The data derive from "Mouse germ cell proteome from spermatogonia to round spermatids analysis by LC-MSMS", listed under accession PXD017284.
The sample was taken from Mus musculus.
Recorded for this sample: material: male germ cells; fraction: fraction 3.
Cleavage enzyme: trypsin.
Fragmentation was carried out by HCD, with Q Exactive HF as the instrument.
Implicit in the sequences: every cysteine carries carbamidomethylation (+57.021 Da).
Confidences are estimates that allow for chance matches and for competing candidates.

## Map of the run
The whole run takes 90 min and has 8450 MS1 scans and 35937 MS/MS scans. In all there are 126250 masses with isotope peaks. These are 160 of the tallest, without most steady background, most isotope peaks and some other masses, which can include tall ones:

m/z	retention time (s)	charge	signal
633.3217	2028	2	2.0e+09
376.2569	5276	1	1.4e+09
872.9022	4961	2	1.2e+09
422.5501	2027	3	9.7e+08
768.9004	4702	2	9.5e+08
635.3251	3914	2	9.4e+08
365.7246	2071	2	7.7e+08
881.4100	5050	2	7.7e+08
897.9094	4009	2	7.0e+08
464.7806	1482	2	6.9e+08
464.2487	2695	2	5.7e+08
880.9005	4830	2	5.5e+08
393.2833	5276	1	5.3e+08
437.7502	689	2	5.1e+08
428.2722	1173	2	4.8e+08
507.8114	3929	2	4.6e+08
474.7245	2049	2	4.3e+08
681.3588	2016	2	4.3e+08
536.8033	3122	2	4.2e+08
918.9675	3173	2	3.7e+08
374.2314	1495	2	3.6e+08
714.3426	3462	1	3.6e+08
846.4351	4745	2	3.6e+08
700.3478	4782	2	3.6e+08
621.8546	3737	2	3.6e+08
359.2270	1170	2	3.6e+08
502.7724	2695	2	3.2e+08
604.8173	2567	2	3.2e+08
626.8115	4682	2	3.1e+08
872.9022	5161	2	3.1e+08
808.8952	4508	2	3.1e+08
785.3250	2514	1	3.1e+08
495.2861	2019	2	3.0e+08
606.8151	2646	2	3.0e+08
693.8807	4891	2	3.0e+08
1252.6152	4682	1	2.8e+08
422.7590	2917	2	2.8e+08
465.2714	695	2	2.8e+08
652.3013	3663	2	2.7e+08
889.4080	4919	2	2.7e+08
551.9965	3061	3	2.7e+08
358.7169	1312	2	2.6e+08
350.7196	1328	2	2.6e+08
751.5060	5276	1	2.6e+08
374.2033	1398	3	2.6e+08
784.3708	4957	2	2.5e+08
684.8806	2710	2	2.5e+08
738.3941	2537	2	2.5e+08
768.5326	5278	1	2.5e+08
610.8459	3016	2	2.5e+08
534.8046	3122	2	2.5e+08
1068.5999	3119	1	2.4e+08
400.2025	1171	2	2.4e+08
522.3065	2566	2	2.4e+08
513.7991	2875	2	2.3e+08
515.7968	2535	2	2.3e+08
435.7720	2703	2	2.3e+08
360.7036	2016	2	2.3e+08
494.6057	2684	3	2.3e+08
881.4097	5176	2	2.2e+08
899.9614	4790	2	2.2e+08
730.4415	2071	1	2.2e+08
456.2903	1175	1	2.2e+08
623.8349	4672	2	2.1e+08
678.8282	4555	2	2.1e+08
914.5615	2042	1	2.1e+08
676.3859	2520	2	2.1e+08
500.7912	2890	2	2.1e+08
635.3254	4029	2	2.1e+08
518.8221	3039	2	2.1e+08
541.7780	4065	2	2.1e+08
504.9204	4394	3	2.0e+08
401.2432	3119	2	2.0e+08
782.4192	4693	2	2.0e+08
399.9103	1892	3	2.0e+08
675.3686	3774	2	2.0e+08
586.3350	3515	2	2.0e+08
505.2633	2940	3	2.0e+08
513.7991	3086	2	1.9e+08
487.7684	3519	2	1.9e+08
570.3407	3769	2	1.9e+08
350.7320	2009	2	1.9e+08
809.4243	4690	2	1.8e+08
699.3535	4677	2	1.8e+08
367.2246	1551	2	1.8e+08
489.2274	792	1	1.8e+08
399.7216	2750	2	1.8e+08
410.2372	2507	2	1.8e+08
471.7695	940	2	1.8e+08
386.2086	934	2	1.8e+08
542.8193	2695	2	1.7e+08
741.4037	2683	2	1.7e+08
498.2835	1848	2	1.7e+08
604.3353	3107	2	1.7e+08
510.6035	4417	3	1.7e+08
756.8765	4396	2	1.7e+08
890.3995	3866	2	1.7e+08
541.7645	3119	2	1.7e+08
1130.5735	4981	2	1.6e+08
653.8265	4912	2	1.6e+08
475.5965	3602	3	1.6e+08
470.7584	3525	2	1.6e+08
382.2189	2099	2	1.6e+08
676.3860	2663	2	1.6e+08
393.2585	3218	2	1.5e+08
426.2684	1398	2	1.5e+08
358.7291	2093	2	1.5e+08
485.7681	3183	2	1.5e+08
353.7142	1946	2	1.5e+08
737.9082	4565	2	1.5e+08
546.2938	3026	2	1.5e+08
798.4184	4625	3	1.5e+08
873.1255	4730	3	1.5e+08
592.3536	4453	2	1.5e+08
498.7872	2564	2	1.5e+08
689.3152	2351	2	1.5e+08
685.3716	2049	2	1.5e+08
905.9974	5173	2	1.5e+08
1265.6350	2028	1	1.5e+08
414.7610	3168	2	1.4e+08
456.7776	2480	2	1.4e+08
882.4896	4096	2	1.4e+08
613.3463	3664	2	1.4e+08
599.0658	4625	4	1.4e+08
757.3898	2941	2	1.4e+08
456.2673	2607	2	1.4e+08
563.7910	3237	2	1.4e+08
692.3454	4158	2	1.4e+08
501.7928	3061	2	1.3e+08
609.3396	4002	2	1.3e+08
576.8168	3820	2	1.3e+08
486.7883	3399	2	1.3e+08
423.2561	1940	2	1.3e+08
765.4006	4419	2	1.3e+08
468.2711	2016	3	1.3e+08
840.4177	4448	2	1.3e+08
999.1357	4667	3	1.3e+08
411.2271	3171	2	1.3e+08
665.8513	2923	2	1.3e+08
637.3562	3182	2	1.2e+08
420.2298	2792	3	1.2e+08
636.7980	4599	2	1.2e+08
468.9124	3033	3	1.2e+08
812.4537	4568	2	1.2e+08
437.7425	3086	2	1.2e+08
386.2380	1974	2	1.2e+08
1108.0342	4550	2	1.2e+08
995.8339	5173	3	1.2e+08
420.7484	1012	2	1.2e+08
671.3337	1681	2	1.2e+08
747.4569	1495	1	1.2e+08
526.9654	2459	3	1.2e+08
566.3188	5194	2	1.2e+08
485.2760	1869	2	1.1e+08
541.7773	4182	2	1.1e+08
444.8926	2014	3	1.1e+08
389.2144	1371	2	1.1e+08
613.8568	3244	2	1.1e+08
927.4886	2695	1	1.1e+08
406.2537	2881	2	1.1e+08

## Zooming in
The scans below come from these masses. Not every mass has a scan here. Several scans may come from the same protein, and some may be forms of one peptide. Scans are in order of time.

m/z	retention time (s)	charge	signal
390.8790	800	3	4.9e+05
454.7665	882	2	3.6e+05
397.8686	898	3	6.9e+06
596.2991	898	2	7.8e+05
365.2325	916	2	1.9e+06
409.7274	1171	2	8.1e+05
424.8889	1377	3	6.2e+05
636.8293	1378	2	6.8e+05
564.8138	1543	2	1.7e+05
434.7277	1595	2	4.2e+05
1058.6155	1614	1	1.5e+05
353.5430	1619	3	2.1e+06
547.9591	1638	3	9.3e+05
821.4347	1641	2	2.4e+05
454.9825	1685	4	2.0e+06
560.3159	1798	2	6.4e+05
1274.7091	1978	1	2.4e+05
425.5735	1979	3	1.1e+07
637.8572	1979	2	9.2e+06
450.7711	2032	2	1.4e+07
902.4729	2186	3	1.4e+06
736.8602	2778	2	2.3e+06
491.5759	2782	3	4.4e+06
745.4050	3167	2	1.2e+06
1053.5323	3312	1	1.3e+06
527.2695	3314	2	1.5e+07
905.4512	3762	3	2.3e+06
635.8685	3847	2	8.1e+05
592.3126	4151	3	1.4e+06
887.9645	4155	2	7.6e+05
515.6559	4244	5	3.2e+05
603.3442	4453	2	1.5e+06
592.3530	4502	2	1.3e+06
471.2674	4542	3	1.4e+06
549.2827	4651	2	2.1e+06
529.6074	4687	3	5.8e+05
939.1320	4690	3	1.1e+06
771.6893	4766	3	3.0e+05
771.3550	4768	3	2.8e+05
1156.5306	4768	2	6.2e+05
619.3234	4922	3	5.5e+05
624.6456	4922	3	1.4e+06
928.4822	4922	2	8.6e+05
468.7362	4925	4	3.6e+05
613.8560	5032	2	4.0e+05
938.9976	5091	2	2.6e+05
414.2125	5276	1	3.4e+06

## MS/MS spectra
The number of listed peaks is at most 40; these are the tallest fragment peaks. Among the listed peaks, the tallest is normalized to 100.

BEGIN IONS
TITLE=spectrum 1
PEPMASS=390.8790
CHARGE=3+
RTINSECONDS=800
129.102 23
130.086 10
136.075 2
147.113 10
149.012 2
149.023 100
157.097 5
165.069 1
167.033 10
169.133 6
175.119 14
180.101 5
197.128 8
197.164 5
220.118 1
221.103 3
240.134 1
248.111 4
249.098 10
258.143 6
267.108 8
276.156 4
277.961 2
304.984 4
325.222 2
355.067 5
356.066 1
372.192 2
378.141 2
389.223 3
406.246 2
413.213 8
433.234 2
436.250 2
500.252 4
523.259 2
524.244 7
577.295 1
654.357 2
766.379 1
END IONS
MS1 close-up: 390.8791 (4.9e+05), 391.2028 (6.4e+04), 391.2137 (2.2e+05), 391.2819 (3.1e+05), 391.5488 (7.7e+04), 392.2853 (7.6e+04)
What each peak is: 129.102 [y1-H2O+] | 130.086 [y1-NH3+] | 147.113 [y1+] | 258.143 [y2-H2O+] | 276.156 [y2+] | 325.222 [b3-CH4SO+] | 372.192 [b3-NH3+] | 389.223 [b3+] | 413.213 [y3+] | 500.252 [b4-NH3+] | 523.259 [y4-H2O+] | 524.244 [y4-NH3+] | 654.357 [y5+]
Possible peptides:
- KLM(ox)QLQHEK (prob. 99%)
From: Coiled-coil domain-containing protein 6 (Ccdc6, D3YZP9)

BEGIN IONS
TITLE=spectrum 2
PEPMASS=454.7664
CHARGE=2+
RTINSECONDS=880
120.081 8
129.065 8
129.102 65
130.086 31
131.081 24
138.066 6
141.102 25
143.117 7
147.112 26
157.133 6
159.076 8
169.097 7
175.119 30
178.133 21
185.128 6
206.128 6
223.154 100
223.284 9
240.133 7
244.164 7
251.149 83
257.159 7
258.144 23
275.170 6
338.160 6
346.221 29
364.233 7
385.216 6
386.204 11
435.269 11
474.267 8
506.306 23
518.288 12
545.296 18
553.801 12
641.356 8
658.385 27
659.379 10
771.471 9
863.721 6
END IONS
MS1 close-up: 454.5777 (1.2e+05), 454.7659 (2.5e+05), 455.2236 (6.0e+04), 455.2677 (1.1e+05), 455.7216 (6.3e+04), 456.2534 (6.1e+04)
What each peak is: 129.102 [y1-H2O+] | 130.086 [y1-NH3+] | 147.112 [y1+] | 157.133 [int. LA-CO] | 185.128 [int. LA] | 223.154 [a2+] | 251.149 [b2+] | 257.159 [y2-H2O+] | 258.144 [y2-NH3+] | 275.170 [y2+] | 346.221 [b3-H2O+] | 364.233 [b3+] | 385.216 [y3-H2O+] | 386.204 [y3-NH3+] | 435.269 [b4+] | 474.267 [y4+] | 506.306 [b5+] | 545.296 [y5+] | 641.356 [y6-NH3+] | 658.385 [y6+] | 771.471 [y7+]
Possible peptides:
- HLLAAQQK (prob. 99%)
From: Sodium channel and clathrin linker 1 (Sclt1, G5E861)

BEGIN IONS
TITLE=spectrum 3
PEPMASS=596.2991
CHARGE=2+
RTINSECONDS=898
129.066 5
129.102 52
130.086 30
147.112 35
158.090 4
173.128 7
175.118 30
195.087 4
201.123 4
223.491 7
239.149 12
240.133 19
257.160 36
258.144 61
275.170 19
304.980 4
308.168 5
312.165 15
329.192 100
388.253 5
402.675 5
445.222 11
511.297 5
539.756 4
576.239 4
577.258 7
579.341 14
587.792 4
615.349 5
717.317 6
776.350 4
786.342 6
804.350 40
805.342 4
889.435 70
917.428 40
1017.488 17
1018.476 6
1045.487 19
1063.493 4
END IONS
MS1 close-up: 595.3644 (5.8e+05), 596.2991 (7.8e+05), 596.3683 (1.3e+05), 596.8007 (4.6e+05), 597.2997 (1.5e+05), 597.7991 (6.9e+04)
What each peak is: 129.102 [y1-H2O+] | 130.086 [y1-NH3+] | 147.112 [y1+] | 257.160 [y2-H2O+] | 258.144 [y2-NH3+] | 275.170 [y2+] | 388.253 [y3+] | 402.675 [b7++] | 445.222 [b4+] | 587.792 [precursor-NH3++] | 776.350 [a7+] | 786.342 [b7-H2O+] | 804.350 [b7+] | 889.435 [a8+] | 917.428 [b8+] | 1017.488 [a9+] | 1045.487 [b9+] | 1063.493 [y9+]
Possible peptides:
- KNAMNMNLQK (prob. 99%)
From: Ciliary microtubule inner protein 4 (Cimip4, Q9D9J2)

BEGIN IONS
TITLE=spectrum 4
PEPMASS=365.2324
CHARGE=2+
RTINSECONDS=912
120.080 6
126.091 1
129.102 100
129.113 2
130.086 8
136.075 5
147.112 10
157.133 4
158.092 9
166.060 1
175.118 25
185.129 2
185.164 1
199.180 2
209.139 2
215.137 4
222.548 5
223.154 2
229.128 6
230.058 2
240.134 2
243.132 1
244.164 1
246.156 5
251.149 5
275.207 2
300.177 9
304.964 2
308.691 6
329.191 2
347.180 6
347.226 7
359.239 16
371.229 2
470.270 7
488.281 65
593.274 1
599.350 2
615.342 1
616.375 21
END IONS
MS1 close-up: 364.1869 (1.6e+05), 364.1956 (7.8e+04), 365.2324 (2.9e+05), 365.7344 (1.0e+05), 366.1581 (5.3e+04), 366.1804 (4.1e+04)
What each peak is: 129.113 [immonium R] | 158.092 [y1-NH3+] | 175.118 [y1+] | 229.128 [y2-NH3+] | 240.134 [b3-H2O+] | 246.156 [y2+] | 300.177 [y6-NH3++] | 308.691 [y6++] | 359.239 [y3+] | 371.229 [b4+] | 599.350 [y6-NH3+] | 616.375 [y6+]
Possible peptides:
- LSGLLAR (prob. 45%)
- LKNIGGK (prob. 15%)

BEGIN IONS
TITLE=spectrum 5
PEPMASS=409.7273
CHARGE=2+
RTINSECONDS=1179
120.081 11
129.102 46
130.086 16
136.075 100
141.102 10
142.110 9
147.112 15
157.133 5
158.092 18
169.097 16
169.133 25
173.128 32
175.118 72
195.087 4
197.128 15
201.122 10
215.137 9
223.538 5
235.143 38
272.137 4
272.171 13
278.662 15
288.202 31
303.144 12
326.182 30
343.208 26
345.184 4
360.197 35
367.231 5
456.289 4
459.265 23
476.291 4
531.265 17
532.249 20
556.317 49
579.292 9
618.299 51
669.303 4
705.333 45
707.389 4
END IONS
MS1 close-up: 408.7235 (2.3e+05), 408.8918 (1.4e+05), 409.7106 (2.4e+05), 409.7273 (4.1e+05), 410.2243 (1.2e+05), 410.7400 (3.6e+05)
What each peak is: 136.075 [immonium Y] | 158.092 [y1-NH3+] | 169.133 [int. VP-CO] | 175.118 [y1+] | 197.128 [int. VP] | 235.143 [a2+] | 272.137 [y2-NH3+] | 278.662 [y5++] | 367.231 [int. VPVA] | 459.265 [b4+] | 556.317 [y5+]
Possible peptides:
- YVPVANR (prob. 98%)
From: GPI-N-acetylgalactosamine transferase PGAP4 (Pgap4, Q91YV9)

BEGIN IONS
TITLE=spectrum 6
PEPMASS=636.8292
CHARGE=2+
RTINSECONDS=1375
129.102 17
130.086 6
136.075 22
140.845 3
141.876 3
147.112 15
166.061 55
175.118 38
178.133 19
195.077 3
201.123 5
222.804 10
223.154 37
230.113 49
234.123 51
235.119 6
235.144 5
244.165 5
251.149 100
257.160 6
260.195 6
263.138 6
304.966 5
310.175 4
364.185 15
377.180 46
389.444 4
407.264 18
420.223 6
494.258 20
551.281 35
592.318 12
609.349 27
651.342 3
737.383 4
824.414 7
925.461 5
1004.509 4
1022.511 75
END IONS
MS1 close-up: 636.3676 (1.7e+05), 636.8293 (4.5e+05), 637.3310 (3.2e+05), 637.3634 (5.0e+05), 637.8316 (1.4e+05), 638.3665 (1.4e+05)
What each peak is: 129.102 [y1-H2O+] | 130.086 [y1-NH3+] | 136.075 [immonium Y] | 147.112 [y1+] | 223.154 [a2+] | 235.119 [int. HP] | 251.149 [b2+] | 310.175 [y2+] | 494.258 [y4+] | 551.281 [y5+] | 737.383 [y7+] | 824.414 [y8+] | 925.461 [y9+] | 1004.509 [y10-H2O+] | 1022.511 [y10+]
Possible peptides:
- LHPTSSVGPSYK (prob. 99%)
From: Ubinuclein-1 (Ubn1, Q4G0F8)

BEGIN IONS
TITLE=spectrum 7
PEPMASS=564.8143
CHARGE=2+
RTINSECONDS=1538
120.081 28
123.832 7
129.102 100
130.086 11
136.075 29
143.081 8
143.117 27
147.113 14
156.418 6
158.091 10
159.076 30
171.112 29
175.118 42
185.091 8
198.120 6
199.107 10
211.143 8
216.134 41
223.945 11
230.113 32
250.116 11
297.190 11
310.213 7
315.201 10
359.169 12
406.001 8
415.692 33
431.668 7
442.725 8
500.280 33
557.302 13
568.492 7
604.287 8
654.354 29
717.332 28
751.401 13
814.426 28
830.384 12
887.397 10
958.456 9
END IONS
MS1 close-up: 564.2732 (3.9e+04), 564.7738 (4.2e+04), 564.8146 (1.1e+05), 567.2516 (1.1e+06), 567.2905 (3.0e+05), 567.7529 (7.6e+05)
What each peak is: 129.102 [y1-H2O+] | 130.086 [y1-NH3+] | 147.113 [y1+] | 198.120 [b2-H2O+] | 199.107 [b2-NH3+] | 216.134 [b2+] | 297.190 [b3-H2O+] | 315.201 [b3+] | 814.426 [y7+]
Possible peptides:
- KSVTPDPKEK (prob. 40%)
From: Death effector domain-containing protein (Dedd, Q9Z1L3), if the peptide is right

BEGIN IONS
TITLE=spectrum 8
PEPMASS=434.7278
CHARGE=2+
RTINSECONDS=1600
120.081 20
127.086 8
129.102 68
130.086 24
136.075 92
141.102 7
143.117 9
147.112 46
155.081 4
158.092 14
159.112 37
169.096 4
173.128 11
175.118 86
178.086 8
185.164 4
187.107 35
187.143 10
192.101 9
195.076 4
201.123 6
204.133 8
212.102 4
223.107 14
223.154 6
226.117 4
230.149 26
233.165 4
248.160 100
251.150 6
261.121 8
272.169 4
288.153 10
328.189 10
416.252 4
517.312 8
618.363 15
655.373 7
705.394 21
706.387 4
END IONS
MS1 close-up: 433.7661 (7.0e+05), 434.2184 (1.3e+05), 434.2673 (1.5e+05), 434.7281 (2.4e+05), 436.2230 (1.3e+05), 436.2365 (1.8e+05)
What each peak is: 136.075 [immonium Y] | 158.092 [y1-NH3+] | 175.118 [y1+] | 223.107 [a2+] | 272.169 [y5-H2O++] | 288.153 [int. SLS] | 618.363 [y6+] | 705.394 [y7+]
Possible peptides:
- YSGSLSVR (prob. 70%)
From: Ubinuclein-1 (Ubn1, Q4G0F8), if the peptide is right

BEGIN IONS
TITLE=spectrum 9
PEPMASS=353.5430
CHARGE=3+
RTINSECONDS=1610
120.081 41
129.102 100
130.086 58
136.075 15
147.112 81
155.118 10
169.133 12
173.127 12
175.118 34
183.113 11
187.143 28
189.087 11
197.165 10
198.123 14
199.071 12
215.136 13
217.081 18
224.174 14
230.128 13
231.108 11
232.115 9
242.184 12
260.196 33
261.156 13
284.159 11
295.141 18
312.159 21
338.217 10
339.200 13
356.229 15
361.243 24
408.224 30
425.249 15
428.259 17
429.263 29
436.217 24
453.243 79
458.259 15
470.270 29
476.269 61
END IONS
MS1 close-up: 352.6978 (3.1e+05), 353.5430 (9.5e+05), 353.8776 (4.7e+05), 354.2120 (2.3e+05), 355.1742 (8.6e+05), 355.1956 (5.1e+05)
What each peak is: 129.102 [y1-H2O+] | 130.086 [y1-NH3+] | 147.112 [y1+] | 187.143 [int. TL-CO] | 189.087 [int. DT-CO] | 199.071 [int. DT-H2O] | 215.136 [int. TL] | 217.081 [int. DT] | 224.174 [b2-H2O+] | 230.128 [y4-NH3++] | 242.184 [b2+] | 260.196 [y2+] | 338.217 [b3-H2O+] | 339.200 [b3-NH3+] | 356.229 [b3+] | 361.243 [y3+] | 453.243 [b4-NH3+] | 458.259 [y4-H2O+] | 470.270 [b4+] | 476.269 [y4+]
Possible peptides:
- KLNNIDTLK (prob. 99%)
From: Structural maintenance of chromosomes protein 1B (Smc1b, Q920F6)

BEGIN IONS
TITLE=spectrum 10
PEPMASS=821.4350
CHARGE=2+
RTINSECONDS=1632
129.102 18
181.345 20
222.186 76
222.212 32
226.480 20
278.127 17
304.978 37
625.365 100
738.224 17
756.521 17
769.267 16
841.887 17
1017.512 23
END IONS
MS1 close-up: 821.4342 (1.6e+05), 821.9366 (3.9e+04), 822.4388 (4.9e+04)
What each peak is: 129.102 [y1-H2O+] | 625.365 [y6+] | 1017.512 [b11+]
Possible peptides:
- TSHGPQAAAPVPGPQVK (prob. 60%)
From: Ubinuclein-1 (Ubn1, Q4G0F8), if the peptide is right

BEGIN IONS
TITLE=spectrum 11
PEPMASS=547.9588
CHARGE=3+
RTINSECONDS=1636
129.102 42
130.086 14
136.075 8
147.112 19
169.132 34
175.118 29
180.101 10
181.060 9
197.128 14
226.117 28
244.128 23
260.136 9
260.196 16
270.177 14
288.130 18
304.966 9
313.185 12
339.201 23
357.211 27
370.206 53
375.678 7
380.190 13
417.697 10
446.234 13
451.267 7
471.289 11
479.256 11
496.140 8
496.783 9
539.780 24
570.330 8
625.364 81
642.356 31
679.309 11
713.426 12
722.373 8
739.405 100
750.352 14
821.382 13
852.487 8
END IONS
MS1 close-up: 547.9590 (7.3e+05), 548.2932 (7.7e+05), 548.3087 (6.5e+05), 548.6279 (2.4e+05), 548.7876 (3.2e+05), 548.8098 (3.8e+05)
What each peak is: 129.102 [y1-H2O+] | 130.086 [y1-NH3+] | 147.112 [y1+] | 313.185 [y6++] | 339.201 [int. AAPV] | 357.211 [y3-NH3+] | 375.678 [b8++] | 380.190 [int. PGPQ] | 471.289 [y4+] | 479.256 [int. PGPQV] | 625.364 [y6+] | 679.309 [b7+] | 750.352 [b8+] | 821.382 [b9+]
Possible peptides:
- TSHGPQAAAPVPGPQVK (prob. 90%)
From: Ubinuclein-1 (Ubn1, Q4G0F8)

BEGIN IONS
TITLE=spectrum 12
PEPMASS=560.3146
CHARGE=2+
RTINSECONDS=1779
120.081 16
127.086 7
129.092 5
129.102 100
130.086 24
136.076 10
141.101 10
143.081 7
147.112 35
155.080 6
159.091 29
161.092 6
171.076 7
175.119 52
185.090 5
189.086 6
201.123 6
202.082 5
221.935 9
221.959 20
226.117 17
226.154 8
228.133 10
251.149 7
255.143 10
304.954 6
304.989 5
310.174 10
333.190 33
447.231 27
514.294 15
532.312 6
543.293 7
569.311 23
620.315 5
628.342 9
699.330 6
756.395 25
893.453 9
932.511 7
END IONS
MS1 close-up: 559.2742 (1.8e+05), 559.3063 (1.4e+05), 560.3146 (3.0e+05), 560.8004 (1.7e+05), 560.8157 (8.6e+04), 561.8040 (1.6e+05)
What each peak is: 175.119 [y1+] | 447.231 [y7++] | 514.294 [y4+] | 628.342 [y5+] | 756.395 [y6+] | 893.453 [y7+]
Possible peptides:
- LLHQNPLER (prob. 99%)
From: Microtubule-associated serine/threonine-protein kinase 2 (Mast2, Q60592)

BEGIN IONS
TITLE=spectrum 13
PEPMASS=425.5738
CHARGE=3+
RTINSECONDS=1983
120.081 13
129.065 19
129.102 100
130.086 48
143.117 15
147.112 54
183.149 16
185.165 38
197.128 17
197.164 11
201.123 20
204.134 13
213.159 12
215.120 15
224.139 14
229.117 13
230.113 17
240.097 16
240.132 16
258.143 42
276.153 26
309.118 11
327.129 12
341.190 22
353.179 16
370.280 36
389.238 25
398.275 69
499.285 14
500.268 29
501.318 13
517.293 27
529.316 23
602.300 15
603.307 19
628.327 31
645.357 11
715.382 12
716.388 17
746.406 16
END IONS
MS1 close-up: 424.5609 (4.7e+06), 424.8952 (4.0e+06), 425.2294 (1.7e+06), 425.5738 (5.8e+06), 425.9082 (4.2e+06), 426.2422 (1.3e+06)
What each peak is: 129.102 [y1-H2O+] | 130.086 [y1-NH3+] | 147.112 [y1+] | 230.113 [int. TQ] | 258.143 [y2-H2O+] | 276.153 [y2+] | 370.280 [a4+] | 389.238 [y3+] | 398.275 [b4+] | 499.285 [y4-H2O+] | 500.268 [y4-NH3+] | 501.318 [a5+] | 517.293 [y4+] | 529.316 [b5+] | 628.327 [y5-NH3+] | 645.357 [y5+] | 746.406 [y6+]
Possible peptides:
- KVGIMTQQLEK (prob. 99%)
From: Structural maintenance of chromosomes protein 1B (Smc1b, Q920F6)

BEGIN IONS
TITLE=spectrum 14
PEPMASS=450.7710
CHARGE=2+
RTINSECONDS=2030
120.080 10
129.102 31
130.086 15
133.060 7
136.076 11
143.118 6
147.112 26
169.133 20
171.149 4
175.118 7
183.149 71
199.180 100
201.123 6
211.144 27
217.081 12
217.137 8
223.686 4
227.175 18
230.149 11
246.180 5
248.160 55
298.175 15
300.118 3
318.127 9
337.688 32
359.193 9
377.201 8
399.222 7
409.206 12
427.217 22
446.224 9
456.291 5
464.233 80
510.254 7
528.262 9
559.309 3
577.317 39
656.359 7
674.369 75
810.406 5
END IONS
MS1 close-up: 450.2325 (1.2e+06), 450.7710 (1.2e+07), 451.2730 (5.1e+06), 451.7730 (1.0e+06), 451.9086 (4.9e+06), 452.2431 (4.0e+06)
What each peak is: 129.102 [y1-H2O+] | 130.086 [y1-NH3+] | 147.112 [y1+] | 183.149 [int. LP-CO] | 199.180 [a2+] | 201.123 [int. IS] | 211.144 [int. LP] | 217.081 [int. SE] | 227.175 [b2+] | 230.149 [y2-H2O+] | 248.160 [y2+] | 298.175 [int. PIS] | 300.118 [int. SET-H2O] | 318.127 [int. SET] | 337.688 [y6++] | 359.193 [y3-H2O+] | 377.201 [y3+] | 427.217 [int. PISE] | 446.224 [y4-H2O+] | 464.233 [y4+] | 528.262 [int. PISET] | 559.309 [y5-H2O+] | 577.317 [y5+] | 656.359 [y6-H2O+] | 674.369 [y6+]
Possible peptides:
- ILPISETK (prob. 99%)
From: Protein SON (Son, Q9QX47)

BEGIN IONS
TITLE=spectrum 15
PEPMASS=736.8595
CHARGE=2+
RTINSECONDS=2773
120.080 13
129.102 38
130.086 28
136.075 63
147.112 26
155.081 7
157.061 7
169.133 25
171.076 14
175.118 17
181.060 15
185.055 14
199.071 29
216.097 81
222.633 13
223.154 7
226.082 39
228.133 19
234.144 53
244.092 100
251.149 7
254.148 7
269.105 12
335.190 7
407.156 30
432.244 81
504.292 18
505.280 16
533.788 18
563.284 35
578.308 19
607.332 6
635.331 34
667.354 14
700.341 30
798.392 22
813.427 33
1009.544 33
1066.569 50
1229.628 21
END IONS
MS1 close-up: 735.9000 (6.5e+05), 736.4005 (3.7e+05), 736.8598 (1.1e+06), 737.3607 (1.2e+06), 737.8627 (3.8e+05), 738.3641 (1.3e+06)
What each peak is: 129.102 [y1-H2O+] | 130.086 [y1-NH3+] | 136.075 [immonium Y] | 147.112 [y1+] | 155.081 [int. GP] | 216.097 [a2+] | 223.154 [int. LH-CO] | 226.082 [b2-H2O+] | 234.144 [y2+] | 244.092 [b2+] | 251.149 [int. LH] | 254.148 [int. GPV] | 269.105 [int. HM] | 335.190 [y3+] | 407.156 [b3+] | 432.244 [y4+] | 505.280 [y9++] | 533.788 [y10++] | 563.284 [y5+] | 578.308 [int. PVLHM] | 700.341 [y6+] | 813.427 [y7+] | 1009.544 [y9+] | 1066.569 [y10+] | 1229.628 [y11+]
Possible peptides:
- NEYGPVLHMPTSK (prob. 99%)
From: Pleiotropic regulator 1 (Plrg1, Q922V4)

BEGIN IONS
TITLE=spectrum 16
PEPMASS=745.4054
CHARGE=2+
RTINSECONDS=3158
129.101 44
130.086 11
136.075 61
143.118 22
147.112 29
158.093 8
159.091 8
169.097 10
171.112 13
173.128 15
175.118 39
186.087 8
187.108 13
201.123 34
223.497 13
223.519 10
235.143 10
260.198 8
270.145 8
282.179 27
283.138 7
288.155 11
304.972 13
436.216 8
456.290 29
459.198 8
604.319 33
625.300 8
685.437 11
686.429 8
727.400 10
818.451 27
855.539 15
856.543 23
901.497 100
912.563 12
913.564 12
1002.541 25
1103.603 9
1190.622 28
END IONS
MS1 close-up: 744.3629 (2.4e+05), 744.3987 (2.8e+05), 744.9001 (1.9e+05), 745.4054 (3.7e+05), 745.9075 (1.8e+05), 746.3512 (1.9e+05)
What each peak is: 129.101 [y1-H2O+] | 130.086 [y1-NH3+] | 147.112 [y1+] | 169.097 [b2-H2O+] | 187.108 [b2+] | 260.198 [y2+] | 270.145 [int. SIS-H2O] | 282.179 [b3-H2O+] | 288.155 [int. SIS] | 901.497 [y8+] | 1002.541 [y9+] | 1103.603 [y10+] | 1190.622 [y11+]
Possible peptides:
- VSISTTPLENTSIK (prob. 99%)
From: Microtubule-associated serine/threonine-protein kinase 2 (Mast2, Q60592)

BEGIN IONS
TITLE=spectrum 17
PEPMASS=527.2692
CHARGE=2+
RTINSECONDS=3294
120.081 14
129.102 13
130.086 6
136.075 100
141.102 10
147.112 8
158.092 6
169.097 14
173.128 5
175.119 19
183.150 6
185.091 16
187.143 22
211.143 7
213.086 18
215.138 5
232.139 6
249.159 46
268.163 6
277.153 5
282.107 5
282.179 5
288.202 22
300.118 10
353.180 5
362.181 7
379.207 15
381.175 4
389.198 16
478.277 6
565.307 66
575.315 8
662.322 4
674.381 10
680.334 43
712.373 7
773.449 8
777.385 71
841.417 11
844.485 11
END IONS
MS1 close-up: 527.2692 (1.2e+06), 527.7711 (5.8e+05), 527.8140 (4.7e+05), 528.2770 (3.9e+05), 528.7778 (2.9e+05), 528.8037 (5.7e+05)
What each peak is: 120.081 [immonium F] | 136.075 [immonium Y] | 158.092 [y1-NH3+] | 175.119 [y1+] | 185.091 [int. PD-CO] | 213.086 [int. PD] | 232.139 [y2+] | 249.159 [a2+] | 277.153 [b2+] | 282.107 [int. PDS-H2O] | 300.118 [int. PDS] | 362.181 [y3-NH3+] | 379.207 [y3+] | 389.198 [y7++] | 478.277 [y4+] | 565.307 [y5+] | 662.322 [y6-H2O+] | 680.334 [y6+] | 777.385 [y7+]
Possible peptides:
- LYPDSVFGR (prob. 99%)
From: Structural maintenance of chromosomes protein 1B (Smc1b, Q920F6)

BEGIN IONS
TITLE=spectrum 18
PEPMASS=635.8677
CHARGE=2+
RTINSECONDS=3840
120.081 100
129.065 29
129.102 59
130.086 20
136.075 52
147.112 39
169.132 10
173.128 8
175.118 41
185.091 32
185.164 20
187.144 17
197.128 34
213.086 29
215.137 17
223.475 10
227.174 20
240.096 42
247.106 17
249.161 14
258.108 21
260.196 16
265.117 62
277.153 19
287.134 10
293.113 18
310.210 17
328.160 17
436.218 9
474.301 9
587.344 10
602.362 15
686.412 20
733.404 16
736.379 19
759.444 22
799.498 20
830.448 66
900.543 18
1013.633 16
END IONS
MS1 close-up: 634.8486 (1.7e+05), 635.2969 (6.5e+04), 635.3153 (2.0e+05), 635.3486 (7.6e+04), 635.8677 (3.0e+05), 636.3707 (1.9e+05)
What each peak is: 129.102 [y1-H2O+] | 130.086 [y1-NH3+] | 147.112 [y1+] | 240.096 [b2-H2O+] | 258.108 [b2+] | 260.196 [y2+] | 328.160 [int. VNN] | 587.344 [y5+] | 686.412 [y6+] | 799.498 [y7+] | 900.543 [y8+] | 1013.633 [y9+]
Possible peptides:
- EQLTLVNNVLK (prob. 99%)
From: Protein PHTF1 (Phtf1, Q9QZ09)

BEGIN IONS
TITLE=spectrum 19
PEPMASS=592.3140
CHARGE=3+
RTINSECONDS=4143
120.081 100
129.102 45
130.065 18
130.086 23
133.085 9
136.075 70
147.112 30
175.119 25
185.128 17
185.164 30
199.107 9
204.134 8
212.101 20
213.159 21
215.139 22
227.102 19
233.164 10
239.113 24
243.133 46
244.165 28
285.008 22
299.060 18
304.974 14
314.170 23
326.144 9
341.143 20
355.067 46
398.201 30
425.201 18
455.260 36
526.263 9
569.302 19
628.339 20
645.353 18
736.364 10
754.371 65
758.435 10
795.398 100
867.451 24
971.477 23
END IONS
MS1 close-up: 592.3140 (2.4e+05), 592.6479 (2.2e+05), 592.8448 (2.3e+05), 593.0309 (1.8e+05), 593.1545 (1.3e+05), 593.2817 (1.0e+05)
What each peak is: 129.102 [y1-H2O+] | 130.086 [y1-NH3+] | 147.112 [y1+] | 239.113 [b2+] | 244.165 [y2+] | 326.144 [b3+] | 341.143 [int. PEN] | 398.201 [y7++] | 455.260 [y4+] | 526.263 [b5+] | 569.302 [y5+] | 736.364 [b7-H2O+] | 754.371 [b7+] | 795.398 [y7+] | 867.451 [b8+]
Possible peptides:
- THSSLLDLIPENPNPK (prob. 99%)
From: E3 ubiquitin-protein ligase UBR3 (Ubr3, Q5U430)

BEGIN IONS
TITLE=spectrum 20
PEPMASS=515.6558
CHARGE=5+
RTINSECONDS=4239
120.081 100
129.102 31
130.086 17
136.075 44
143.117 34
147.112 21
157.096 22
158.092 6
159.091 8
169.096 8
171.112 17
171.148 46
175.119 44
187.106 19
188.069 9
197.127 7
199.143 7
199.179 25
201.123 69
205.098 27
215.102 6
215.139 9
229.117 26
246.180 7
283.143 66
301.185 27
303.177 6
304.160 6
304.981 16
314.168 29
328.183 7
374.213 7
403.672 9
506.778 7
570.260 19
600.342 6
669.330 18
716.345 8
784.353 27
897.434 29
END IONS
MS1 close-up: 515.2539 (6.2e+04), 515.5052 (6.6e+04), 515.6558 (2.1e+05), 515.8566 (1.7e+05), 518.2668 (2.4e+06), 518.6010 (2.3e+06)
What each peak is: 158.092 [y1-NH3+] | 171.148 [a2+] | 175.119 [y1+] | 199.143 [b2+] | 304.160 [y2+] | 314.168 [b3+] | 328.183 [int. VDL] | 570.260 [y4+] | 669.330 [y5+] | 716.345 [y18+++] | 784.353 [y6+] | 897.434 [y7+]
Possible peptides:
- VVDLLTMASQHHNMVLDVEHER as its M+1 isotope (prob. 90%)
From: E3 ubiquitin-protein ligase UBR3 (Ubr3, Q5U430)

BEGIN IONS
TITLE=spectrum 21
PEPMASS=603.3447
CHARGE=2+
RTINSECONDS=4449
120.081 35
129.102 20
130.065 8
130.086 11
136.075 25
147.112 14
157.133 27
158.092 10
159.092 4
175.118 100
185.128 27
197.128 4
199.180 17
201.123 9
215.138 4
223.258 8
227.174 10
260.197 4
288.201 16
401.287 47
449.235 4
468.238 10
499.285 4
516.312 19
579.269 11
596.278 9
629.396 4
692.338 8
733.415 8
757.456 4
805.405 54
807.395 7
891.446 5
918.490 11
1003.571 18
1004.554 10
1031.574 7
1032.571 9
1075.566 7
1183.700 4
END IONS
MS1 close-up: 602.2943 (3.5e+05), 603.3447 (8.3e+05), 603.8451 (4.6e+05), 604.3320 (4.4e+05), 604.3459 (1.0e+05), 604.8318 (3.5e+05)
What each peak is: 157.133 [a2+] | 158.092 [y1-NH3+] | 175.118 [y1+] | 185.128 [b2+] | 199.180 [int. LI-CO] | 227.174 [int. LI] | 288.201 [y2+] | 401.287 [y3+] | 449.235 [b4+] | 499.285 [y4-NH3+] | 516.312 [y4+] | 629.396 [y5+] | 757.456 [y6+] | 805.405 [b7+] | 891.446 [y7-NH3+] | 918.490 [b8+] | 1003.571 [a9+] | 1031.574 [b9+] | 1032.571 [b9+ isotope] | 1075.566 [y9-NH3+]
Possible peptides:
- LALEQIDLIR plus a sodium ion in place of a proton (+21.982 Da), site not determined (prob. 90%)
From: Dipeptidase 3 (Dpep3, Q9DA79)

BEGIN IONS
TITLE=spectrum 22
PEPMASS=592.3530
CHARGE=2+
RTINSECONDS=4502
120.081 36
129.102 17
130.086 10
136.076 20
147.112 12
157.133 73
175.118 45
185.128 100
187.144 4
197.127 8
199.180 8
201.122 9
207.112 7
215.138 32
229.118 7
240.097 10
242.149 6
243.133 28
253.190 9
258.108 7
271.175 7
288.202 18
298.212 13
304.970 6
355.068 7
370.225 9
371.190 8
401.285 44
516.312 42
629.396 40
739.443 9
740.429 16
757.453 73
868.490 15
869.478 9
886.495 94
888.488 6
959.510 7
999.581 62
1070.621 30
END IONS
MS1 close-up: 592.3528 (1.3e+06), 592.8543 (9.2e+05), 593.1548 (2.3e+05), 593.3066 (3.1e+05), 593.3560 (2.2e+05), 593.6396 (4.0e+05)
Relative to scan 21, this peptide measures about 21.98 Da lighter. Recurring here: scan 21's b2+, y1+, y2+, y3+, y4+, y5+ and y6+.
What each peak is: 157.133 [a2+] | 175.118 [y1+] | 185.128 [b2+] | 201.122 [int. ID-CO] | 215.138 [int. LE-CO] | 229.118 [int. ID] | 240.097 [int. EQ-H2O] | 242.149 [int. QI] | 243.133 [int. LE] | 258.108 [int. EQ] | 271.175 [y2-NH3+] | 288.202 [y2+] | 298.212 [b3+] | 370.225 [y6-H2O++] | 371.190 [int. LEQ] | 401.285 [y3+] | 516.312 [y4+] | 629.396 [y5+] | 739.443 [y6-H2O+] | 740.429 [y6-NH3+] | 757.453 [y6+] | 868.490 [y7-H2O+] | 869.478 [y7-NH3+] | 886.495 [y7+] | 999.581 [y8+] | 1070.621 [y9+]
Possible peptides:
- LALEQIDLIR (prob. 99%)
From: Dipeptidase 3 (Dpep3, Q9DA79)

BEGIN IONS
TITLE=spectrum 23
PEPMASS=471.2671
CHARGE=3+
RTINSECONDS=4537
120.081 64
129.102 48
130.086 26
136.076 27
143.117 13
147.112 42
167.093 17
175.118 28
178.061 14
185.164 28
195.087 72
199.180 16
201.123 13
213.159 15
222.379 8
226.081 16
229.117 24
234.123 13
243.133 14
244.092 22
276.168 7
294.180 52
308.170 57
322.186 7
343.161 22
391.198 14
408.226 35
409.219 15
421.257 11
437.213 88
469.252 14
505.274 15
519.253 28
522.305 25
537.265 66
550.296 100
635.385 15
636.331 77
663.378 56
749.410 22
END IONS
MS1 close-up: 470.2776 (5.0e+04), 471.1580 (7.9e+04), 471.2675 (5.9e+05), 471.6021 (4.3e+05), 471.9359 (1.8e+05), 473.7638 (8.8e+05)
What each peak is: 120.081 [immonium F] | 129.102 [y1-H2O+] | 130.086 [y1-NH3+] | 147.112 [y1+] | 167.093 [a2+] | 185.164 [int. LV-CO] | 195.087 [b2+] | 201.123 [int. VE-CO] | 213.159 [int. LV] | 226.081 [int. EN-H2O] | 229.117 [int. VE] | 243.133 [int. LE] | 244.092 [int. EN] | 276.168 [y2-H2O+] | 294.180 [y2+] | 308.170 [b3+] | 343.161 [int. VEN] | 391.198 [y3-NH3+] | 408.226 [y3+] | 409.219 [a4+] | 437.213 [b4+] | 519.253 [y4-H2O+] | 522.305 [a5+] | 537.265 [y4+] | 550.296 [b5+] | 635.385 [a6+] | 636.331 [y5+] | 663.378 [b6+] | 749.410 [y6+]
Possible peptides:
- GHLELLLVENFK (prob. 99%)
From: Structural maintenance of chromosomes protein 1B (Smc1b, Q920F6)

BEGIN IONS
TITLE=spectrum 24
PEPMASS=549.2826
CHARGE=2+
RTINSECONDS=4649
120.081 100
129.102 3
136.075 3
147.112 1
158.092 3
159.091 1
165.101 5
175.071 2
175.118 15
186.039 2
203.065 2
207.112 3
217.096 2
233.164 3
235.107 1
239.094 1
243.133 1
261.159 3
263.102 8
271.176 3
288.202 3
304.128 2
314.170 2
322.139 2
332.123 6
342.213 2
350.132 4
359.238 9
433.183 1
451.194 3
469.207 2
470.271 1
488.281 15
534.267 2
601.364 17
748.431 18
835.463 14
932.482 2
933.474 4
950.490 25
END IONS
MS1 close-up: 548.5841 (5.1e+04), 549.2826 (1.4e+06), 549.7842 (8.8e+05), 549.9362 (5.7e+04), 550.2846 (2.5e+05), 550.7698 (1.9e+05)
What each peak is: 120.081 [immonium F] | 158.092 [y1-NH3+] | 175.071 [int. N(deam)S-CO] | 175.118 [y1+] | 203.065 [int. N(deam)S] | 233.164 [int. FL-CO] | 235.107 [a2+] | 243.133 [int. LE] | 261.159 [int. FL] | 263.102 [b2+] | 271.176 [y2-NH3+] | 288.202 [y2+] | 314.170 [int. LEA] | 322.139 [a3+] | 332.123 [b3-H2O+] | 342.213 [y3-NH3+] | 350.132 [b3+] | 359.238 [y3+] | 470.271 [y4-H2O+] | 488.281 [y4+] | 601.364 [y5+] | 748.431 [y6+] | 835.463 [y7+] | 932.482 [y8-H2O+] | 950.490 [y8+]
Possible peptides:
- FN(deam)SFLEALR (prob. 99%)
From: X-ray repair cross-complementing protein 5 (Xrcc5, P27641)

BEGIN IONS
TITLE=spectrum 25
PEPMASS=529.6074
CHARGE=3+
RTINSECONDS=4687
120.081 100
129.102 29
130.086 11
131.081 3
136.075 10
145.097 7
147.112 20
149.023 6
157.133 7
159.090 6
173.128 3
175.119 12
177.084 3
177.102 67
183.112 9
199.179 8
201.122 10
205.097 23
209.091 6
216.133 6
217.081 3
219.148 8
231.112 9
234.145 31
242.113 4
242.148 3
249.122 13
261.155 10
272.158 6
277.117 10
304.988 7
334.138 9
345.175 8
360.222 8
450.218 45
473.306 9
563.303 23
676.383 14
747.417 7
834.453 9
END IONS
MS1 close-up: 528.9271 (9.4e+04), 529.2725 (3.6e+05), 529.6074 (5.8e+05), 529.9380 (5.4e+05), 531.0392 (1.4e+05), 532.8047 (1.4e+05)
What each peak is: 120.081 [immonium F] | 129.102 [y1-H2O+] | 130.086 [y1-NH3+] | 147.112 [y1+] | 173.128 [int. VT-CO] | 177.102 [a2+] | 183.112 [int. VT-H2O] | 201.122 [int. VT] | 205.097 [b2+] | 216.133 [y2-H2O+] | 217.081 [int. SE] | 234.145 [y2+] | 249.122 [int. FE-CO] | 272.158 [int. VTA] | 277.117 [int. FE] | 334.138 [b3+] | 345.175 [y3-H2O+] | 450.218 [y4+] | 563.303 [y5+] | 676.383 [y6+] | 747.417 [y7+] | 834.453 [y8+]
Possible peptides:
- GFEFVTASALISESK as its M+1 isotope (prob. 99%)
From: Protein SON (Son, Q9QX47)

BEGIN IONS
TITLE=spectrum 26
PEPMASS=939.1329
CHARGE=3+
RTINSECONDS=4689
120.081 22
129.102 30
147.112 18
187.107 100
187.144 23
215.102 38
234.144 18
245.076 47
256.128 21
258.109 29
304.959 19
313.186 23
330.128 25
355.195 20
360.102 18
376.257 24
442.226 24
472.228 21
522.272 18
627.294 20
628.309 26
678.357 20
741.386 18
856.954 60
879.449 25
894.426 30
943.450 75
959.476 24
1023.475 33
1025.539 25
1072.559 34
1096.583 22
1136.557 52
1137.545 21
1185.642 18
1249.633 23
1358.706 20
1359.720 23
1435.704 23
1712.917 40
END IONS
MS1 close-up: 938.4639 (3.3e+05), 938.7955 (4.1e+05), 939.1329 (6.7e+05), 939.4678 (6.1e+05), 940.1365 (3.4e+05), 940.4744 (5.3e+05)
What each peak is: 129.102 [y1-H2O+] | 147.112 [y1+] | 187.107 [a2+] | 215.102 [b2+] | 234.144 [y2+] | 256.128 [int. PSA] | 330.128 [b3+] | 355.195 [int. PSAV] | 360.102 [int. DED] | 856.954 [y15++] | 1025.539 [y8+] | 1096.583 [y9+] | 1358.706 [y11+] | 1359.720 [y11+ isotope] | 1712.917 [y15+]
Possible peptides:
- DVDEDNTVTIPSAVYVAHLYHQISK as its M+1 isotope (prob. 90%)
From: Kinetochore protein Spc24 (Spc24, Q9D083)

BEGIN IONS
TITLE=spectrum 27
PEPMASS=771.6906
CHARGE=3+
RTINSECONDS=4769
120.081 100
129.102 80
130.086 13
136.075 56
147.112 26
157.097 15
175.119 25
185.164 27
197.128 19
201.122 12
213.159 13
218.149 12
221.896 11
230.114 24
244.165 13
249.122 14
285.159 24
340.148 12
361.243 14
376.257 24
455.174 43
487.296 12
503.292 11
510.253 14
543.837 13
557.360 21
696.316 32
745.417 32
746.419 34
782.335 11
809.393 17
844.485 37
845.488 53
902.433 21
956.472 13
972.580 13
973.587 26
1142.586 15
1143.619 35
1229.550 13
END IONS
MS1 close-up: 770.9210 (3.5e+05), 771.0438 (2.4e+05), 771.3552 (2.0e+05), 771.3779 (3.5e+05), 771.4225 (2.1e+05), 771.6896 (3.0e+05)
What each peak is: 120.081 [immonium F] | 129.102 [y1-H2O+] | 130.086 [y1-NH3+] | 136.075 [immonium Y] | 147.112 [y1+] | 201.122 [y2-NH3+] | 218.149 [y2+] | 230.114 [b2+] | 340.148 [y6-NH3++] | 510.253 [y4+] | 696.316 [y6+] | 782.335 [b6+] | 809.393 [y7+] | 956.472 [y8+] | 1229.550 [y11+]
Possible peptides:
- TQFFEEISTSGEFIGEYEAK as its M+1 isotope (prob. 90%)
From: Structural maintenance of chromosomes protein 1B (Smc1b, Q920F6)

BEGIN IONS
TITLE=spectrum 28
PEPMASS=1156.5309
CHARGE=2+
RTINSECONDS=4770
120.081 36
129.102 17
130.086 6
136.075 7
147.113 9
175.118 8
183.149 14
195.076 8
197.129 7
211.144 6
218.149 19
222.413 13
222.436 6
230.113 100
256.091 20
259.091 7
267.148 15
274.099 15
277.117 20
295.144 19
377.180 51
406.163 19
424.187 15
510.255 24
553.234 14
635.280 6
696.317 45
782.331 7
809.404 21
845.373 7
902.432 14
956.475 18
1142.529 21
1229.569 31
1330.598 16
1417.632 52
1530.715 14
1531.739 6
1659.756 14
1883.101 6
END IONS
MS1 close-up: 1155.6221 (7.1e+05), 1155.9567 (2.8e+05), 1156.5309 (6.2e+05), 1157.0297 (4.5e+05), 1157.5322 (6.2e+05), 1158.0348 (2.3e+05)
What each peak is: 120.081 [immonium F] | 129.102 [y1-H2O+] | 130.086 [y1-NH3+] | 136.075 [immonium Y] | 147.113 [y1+] | 218.149 [y2+] | 230.113 [b2+] | 256.091 [int. SGE-H2O] | 259.091 [int. EE] | 267.148 [int. FF-CO] | 274.099 [int. SGE] | 277.117 [int. FE] | 295.144 [int. FF] | 377.180 [b3+] | 424.187 [int. FFE] | 510.255 [y4+] | 635.280 [b5-H2O+] | 696.317 [y6+] | 782.331 [b6+] | 809.404 [y7+] | 956.475 [y8+] | 1142.529 [y10+] | 1229.569 [y11+] | 1330.598 [y12+] | 1417.632 [y13+] | 1530.715 [y14+] | 1659.756 [y15+]
Possible peptides:
- TQFFEEISTSGEFIGEYEAK (prob. 99%)
From: Structural maintenance of chromosomes protein 1B (Smc1b, Q920F6)

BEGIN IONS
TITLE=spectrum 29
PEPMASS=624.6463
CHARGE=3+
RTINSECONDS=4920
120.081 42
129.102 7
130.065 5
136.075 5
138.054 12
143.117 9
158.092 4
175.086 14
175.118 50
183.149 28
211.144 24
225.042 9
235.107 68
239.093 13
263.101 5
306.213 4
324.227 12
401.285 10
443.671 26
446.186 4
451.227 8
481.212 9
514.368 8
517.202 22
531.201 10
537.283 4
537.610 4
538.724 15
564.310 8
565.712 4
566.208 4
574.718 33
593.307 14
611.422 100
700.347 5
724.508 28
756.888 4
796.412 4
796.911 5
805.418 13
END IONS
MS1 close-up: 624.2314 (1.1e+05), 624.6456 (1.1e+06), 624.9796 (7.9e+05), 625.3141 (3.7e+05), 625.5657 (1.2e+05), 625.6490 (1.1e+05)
What each peak is: 120.081 [immonium F] | 158.092 [y1-NH3+] | 175.118 [y1+] | 183.149 [int. PL-CO] | 211.144 [int. PL] | 235.107 [a2+] | 263.101 [b2+] | 306.213 [y5++] | 324.227 [int. LPL] | 401.285 [y3+] | 514.368 [y4+] | 517.202 [b9++] | 537.283 [y14+++] | 565.712 [b10-H2O++] | 566.208 [b10-NH3++] | 574.718 [b10++] | 611.422 [y5+] | 700.347 [y12++] | 724.508 [y6+] | 756.888 [y13++] | 796.412 [y14-H2O++] | 796.911 [y14-NH3++] | 805.418 [y14++]
Possible peptides:
- DFPLVDGHNDLPLLLR + a calcium ion in place of two protons (+37.947 Da) (site open) (prob. 90%)
From: Dipeptidase 3 (Dpep3, Q9DA79)

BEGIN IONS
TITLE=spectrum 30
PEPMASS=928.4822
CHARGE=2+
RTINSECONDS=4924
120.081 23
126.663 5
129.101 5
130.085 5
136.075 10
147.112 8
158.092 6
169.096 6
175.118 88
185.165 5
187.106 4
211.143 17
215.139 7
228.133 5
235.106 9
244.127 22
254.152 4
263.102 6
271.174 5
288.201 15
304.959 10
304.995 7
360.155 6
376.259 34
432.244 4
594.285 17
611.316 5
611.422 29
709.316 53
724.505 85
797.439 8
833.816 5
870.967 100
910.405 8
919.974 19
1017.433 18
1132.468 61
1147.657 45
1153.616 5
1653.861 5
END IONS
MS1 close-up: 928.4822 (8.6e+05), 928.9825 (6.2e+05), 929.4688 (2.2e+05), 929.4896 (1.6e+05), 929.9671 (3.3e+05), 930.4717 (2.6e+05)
Relative to scan 29, the neutral mass is about 15.97 Da lighter. The peaks in common include that scan's b2+, y1+, y5+ and y6+. Shifted by that mass, divided by the ion's charge: scan 29's y14++ to 797.439.
What each peak is: 120.081 [immonium F] | 158.092 [y1-NH3+] | 175.118 [y1+] | 211.143 [int. PL] | 235.106 [a2+] | 263.102 [b2+] | 271.174 [y2-NH3+] | 288.201 [y2+] | 360.155 [b3+] | 611.422 [y5+] | 709.316 [b6+] | 724.505 [y6+] | 797.439 [y14++] | 870.967 [y15++] | 919.974 [precursor-NH3++] | 1017.433 [b9+] | 1132.468 [b10+] | 1147.657 [y10+]
Possible peptides:
- DFPLVDGHNDLPLLLR + a sodium ion in place of a proton (+21.982 Da) (site open) (prob. 90%)
From: Dipeptidase 3 (Dpep3, Q9DA79)

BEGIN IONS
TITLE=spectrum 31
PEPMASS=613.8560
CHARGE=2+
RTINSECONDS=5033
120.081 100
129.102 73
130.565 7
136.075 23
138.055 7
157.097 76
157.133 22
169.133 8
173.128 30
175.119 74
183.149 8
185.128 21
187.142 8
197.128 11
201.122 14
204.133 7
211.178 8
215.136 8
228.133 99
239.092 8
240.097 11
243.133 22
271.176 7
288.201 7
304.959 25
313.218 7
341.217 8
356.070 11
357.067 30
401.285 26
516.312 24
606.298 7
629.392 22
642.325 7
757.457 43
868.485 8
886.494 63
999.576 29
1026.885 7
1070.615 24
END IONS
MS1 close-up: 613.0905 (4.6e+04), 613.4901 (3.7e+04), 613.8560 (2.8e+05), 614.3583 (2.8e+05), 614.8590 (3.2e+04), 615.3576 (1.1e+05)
Relative to scan 22, the neutral mass is about 43.01 Da heavier. Shared peaks include scan 22's y2+, y3+, y4+, y5+, y6+, y7+, y8+ and y9+. Shifted by that mass: scan 22's b2+ to 228.133, b3+ to 341.217.
What each peak is: 129.102 [a1+] | 157.097 [b1+] | 157.133 [int. AL-CO] | 175.119 [y1+] | 185.128 [int. AL] | 228.133 [b2+] | 243.133 [int. LE] | 271.176 [y2-NH3+] | 288.201 [y2+] | 341.217 [b3+] | 401.285 [y3+] | 516.312 [y4+] | 629.392 [y5+] | 757.457 [y6+] | 868.485 [y7-H2O+] | 886.494 [y7+] | 999.576 [y8+] | 1070.615 [y9+]
Possible peptides:
- (carb)-LALEQIDLIR (prob. 90%)
From: Dipeptidase 3 (Dpep3, Q9DA79)

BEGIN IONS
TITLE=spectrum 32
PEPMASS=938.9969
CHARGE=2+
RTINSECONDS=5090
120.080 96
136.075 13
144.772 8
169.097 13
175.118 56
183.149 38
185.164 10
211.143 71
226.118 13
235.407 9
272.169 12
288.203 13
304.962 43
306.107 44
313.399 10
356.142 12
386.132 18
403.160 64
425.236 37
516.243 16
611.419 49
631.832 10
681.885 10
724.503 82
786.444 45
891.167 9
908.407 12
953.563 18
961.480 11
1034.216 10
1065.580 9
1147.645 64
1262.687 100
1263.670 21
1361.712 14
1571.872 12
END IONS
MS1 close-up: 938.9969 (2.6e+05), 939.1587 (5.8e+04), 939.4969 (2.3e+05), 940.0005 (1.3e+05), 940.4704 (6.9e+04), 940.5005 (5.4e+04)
Compared with scan 29, the neutral mass is about 5.06 Da heavier. Shared peaks include that scan's y1+, y5+ and y6+.
What each peak is: 120.080 [immonium F] | 175.118 [y1+] | 183.149 [int. PL-CO] | 211.143 [int. PL] | 288.203 [y2+] | 306.107 [b2+] | 403.160 [b3+] | 425.236 [int. PLVD] | 516.243 [b4+] | 611.419 [y5+] | 631.832 [y11++] | 724.503 [y6+] | 786.444 [y14++] | 953.563 [y8+] | 1147.645 [y10+] | 1262.687 [y11+] | 1571.872 [y14+]
Possible peptides:
- (carb)-DFPLVDGHNDLPLLLR (prob. 90%)
From: Dipeptidase 3 (Dpep3, Q9DA79)

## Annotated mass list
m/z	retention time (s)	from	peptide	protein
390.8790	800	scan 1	KLM(ox)QLQHEK	Ccdc6
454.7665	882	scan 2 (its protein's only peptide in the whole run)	HLLAAQQK	Sclt1 (rests on one peptide)
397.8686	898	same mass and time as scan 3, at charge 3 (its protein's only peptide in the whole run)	KNAMNMNLQK	Cimip4 (rests on one peptide)
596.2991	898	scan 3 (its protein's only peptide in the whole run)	KNAMNMNLQK	Cimip4 (rests on one peptide)
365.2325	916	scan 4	LSGLLAR (only a guess)	-
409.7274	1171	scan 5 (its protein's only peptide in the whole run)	YVPVANR	Pgap4 (rests on one peptide)
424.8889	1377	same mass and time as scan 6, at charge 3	LHPTSSVGPSYK	Ubn1
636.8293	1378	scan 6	LHPTSSVGPSYK	Ubn1
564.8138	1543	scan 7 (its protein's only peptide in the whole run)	KSVTPDPKEK (only a guess)	Dedd, if the peptide is right (rests on one peptide)
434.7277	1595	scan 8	YSGSLSVR (uncertain)	Ubn1, if the peptide is right
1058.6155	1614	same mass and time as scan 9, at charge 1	KLNNIDTLK	Smc1b
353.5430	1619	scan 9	KLNNIDTLK	Smc1b
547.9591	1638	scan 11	TSHGPQAAAPVPGPQVK	Ubn1
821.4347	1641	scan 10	TSHGPQAAAPVPGPQVK (uncertain)	Ubn1, if the peptide is right
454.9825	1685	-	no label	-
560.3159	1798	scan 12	LLHQNPLER	Mast2
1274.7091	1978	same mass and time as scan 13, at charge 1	KVGIMTQQLEK	Smc1b
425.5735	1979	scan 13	KVGIMTQQLEK	Smc1b
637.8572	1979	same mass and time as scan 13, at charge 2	KVGIMTQQLEK	Smc1b
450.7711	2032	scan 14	ILPISETK	Son
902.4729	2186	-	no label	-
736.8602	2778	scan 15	NEYGPVLHMPTSK	Plrg1
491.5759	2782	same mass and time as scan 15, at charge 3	NEYGPVLHMPTSK	Plrg1
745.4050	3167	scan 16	VSISTTPLENTSIK	Mast2
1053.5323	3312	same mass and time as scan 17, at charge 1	LYPDSVFGR	Smc1b
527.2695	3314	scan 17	LYPDSVFGR	Smc1b
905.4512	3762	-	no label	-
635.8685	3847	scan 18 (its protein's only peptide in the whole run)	EQLTLVNNVLK	Phtf1 (rests on one peptide)
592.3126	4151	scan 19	THSSLLDLIPENPNPK	Ubr3
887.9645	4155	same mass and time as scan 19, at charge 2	THSSLLDLIPENPNPK	Ubr3
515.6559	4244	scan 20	VVDLLTMASQHHNMVLDVEHER as its M+1 isotope	Ubr3
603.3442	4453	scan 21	LALEQIDLIR plus a sodium ion in place of a proton (+21.982 Da), site not determined	Dpep3
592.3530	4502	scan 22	LALEQIDLIR	Dpep3
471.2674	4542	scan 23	GHLELLLVENFK	Smc1b
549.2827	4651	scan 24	FN(deam)SFLEALR	Xrcc5
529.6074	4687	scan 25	GFEFVTASALISESK as its M+1 isotope	Son
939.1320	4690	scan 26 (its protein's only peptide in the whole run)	DVDEDNTVTIPSAVYVAHLYHQISK as its M+1 isotope	Spc24 (rests on one peptide)
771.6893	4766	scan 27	TQFFEEISTSGEFIGEYEAK as its M+1 isotope	Smc1b
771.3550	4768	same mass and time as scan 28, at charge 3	TQFFEEISTSGEFIGEYEAK	Smc1b
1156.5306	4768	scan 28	TQFFEEISTSGEFIGEYEAK	Smc1b
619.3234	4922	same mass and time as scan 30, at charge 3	DFPLVDGHNDLPLLLR and a sodium ion in place of a proton (+21.982 Da), position not fixed by the fragments	Dpep3
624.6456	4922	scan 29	DFPLVDGHNDLPLLLR, carrying a calcium ion in place of two protons (+37.947 Da) at an undetermined site	Dpep3
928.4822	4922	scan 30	DFPLVDGHNDLPLLLR and a sodium ion in place of a proton (+21.982 Da), position not fixed by the fragments	Dpep3
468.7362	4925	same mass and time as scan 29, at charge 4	DFPLVDGHNDLPLLLR plus a calcium ion in place of two protons (+37.947 Da), site not determined	Dpep3
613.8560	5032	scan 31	(carb)-LALEQIDLIR	Dpep3
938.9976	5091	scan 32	(carb)-DFPLVDGHNDLPLLLR	Dpep3
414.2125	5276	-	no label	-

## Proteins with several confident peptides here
- Scans 6 and 11: 2 peptides of Ubinuclein-1 (Ubn1, Q4G0F8). These scans cover residues 789-805 and 889-900 of its 1135 residues. Scans 8 and 10 may belong here too.
- Scans 9, 13, 17, 23, 27 and 28: 5 peptides of Structural maintenance of chromosomes protein 1B (Smc1b, Q920F6). These scans cover residues 2-13, 152-171, 385-395, 510-518 and 831-839 of its 1248 residues.
- Scans 12 and 16: 2 peptides of Microtubule-associated serine/threonine-protein kinase 2 (Mast2, Q60592). These scans cover residues 703-711 and 1122-1135 of its 1734 residues.
- Scans 14 and 25: 2 peptides of Protein SON (Son, Q9QX47). These scans cover residues 1595-1602 and 1638-1652 of its 2444 residues.
- Scans 19 and 20: 2 peptides of E3 ubiquitin-protein ligase UBR3 (Ubr3, Q5U430). These scans cover residues 738-759 and 801-816 of its 1889 residues.
- Scans 21, 22, 29, 30, 31 and 32: 2 peptides of Dipeptidase 3 (Dpep3, Q9DA79). These scans cover residues 87-102 and 153-162 of its 493 residues.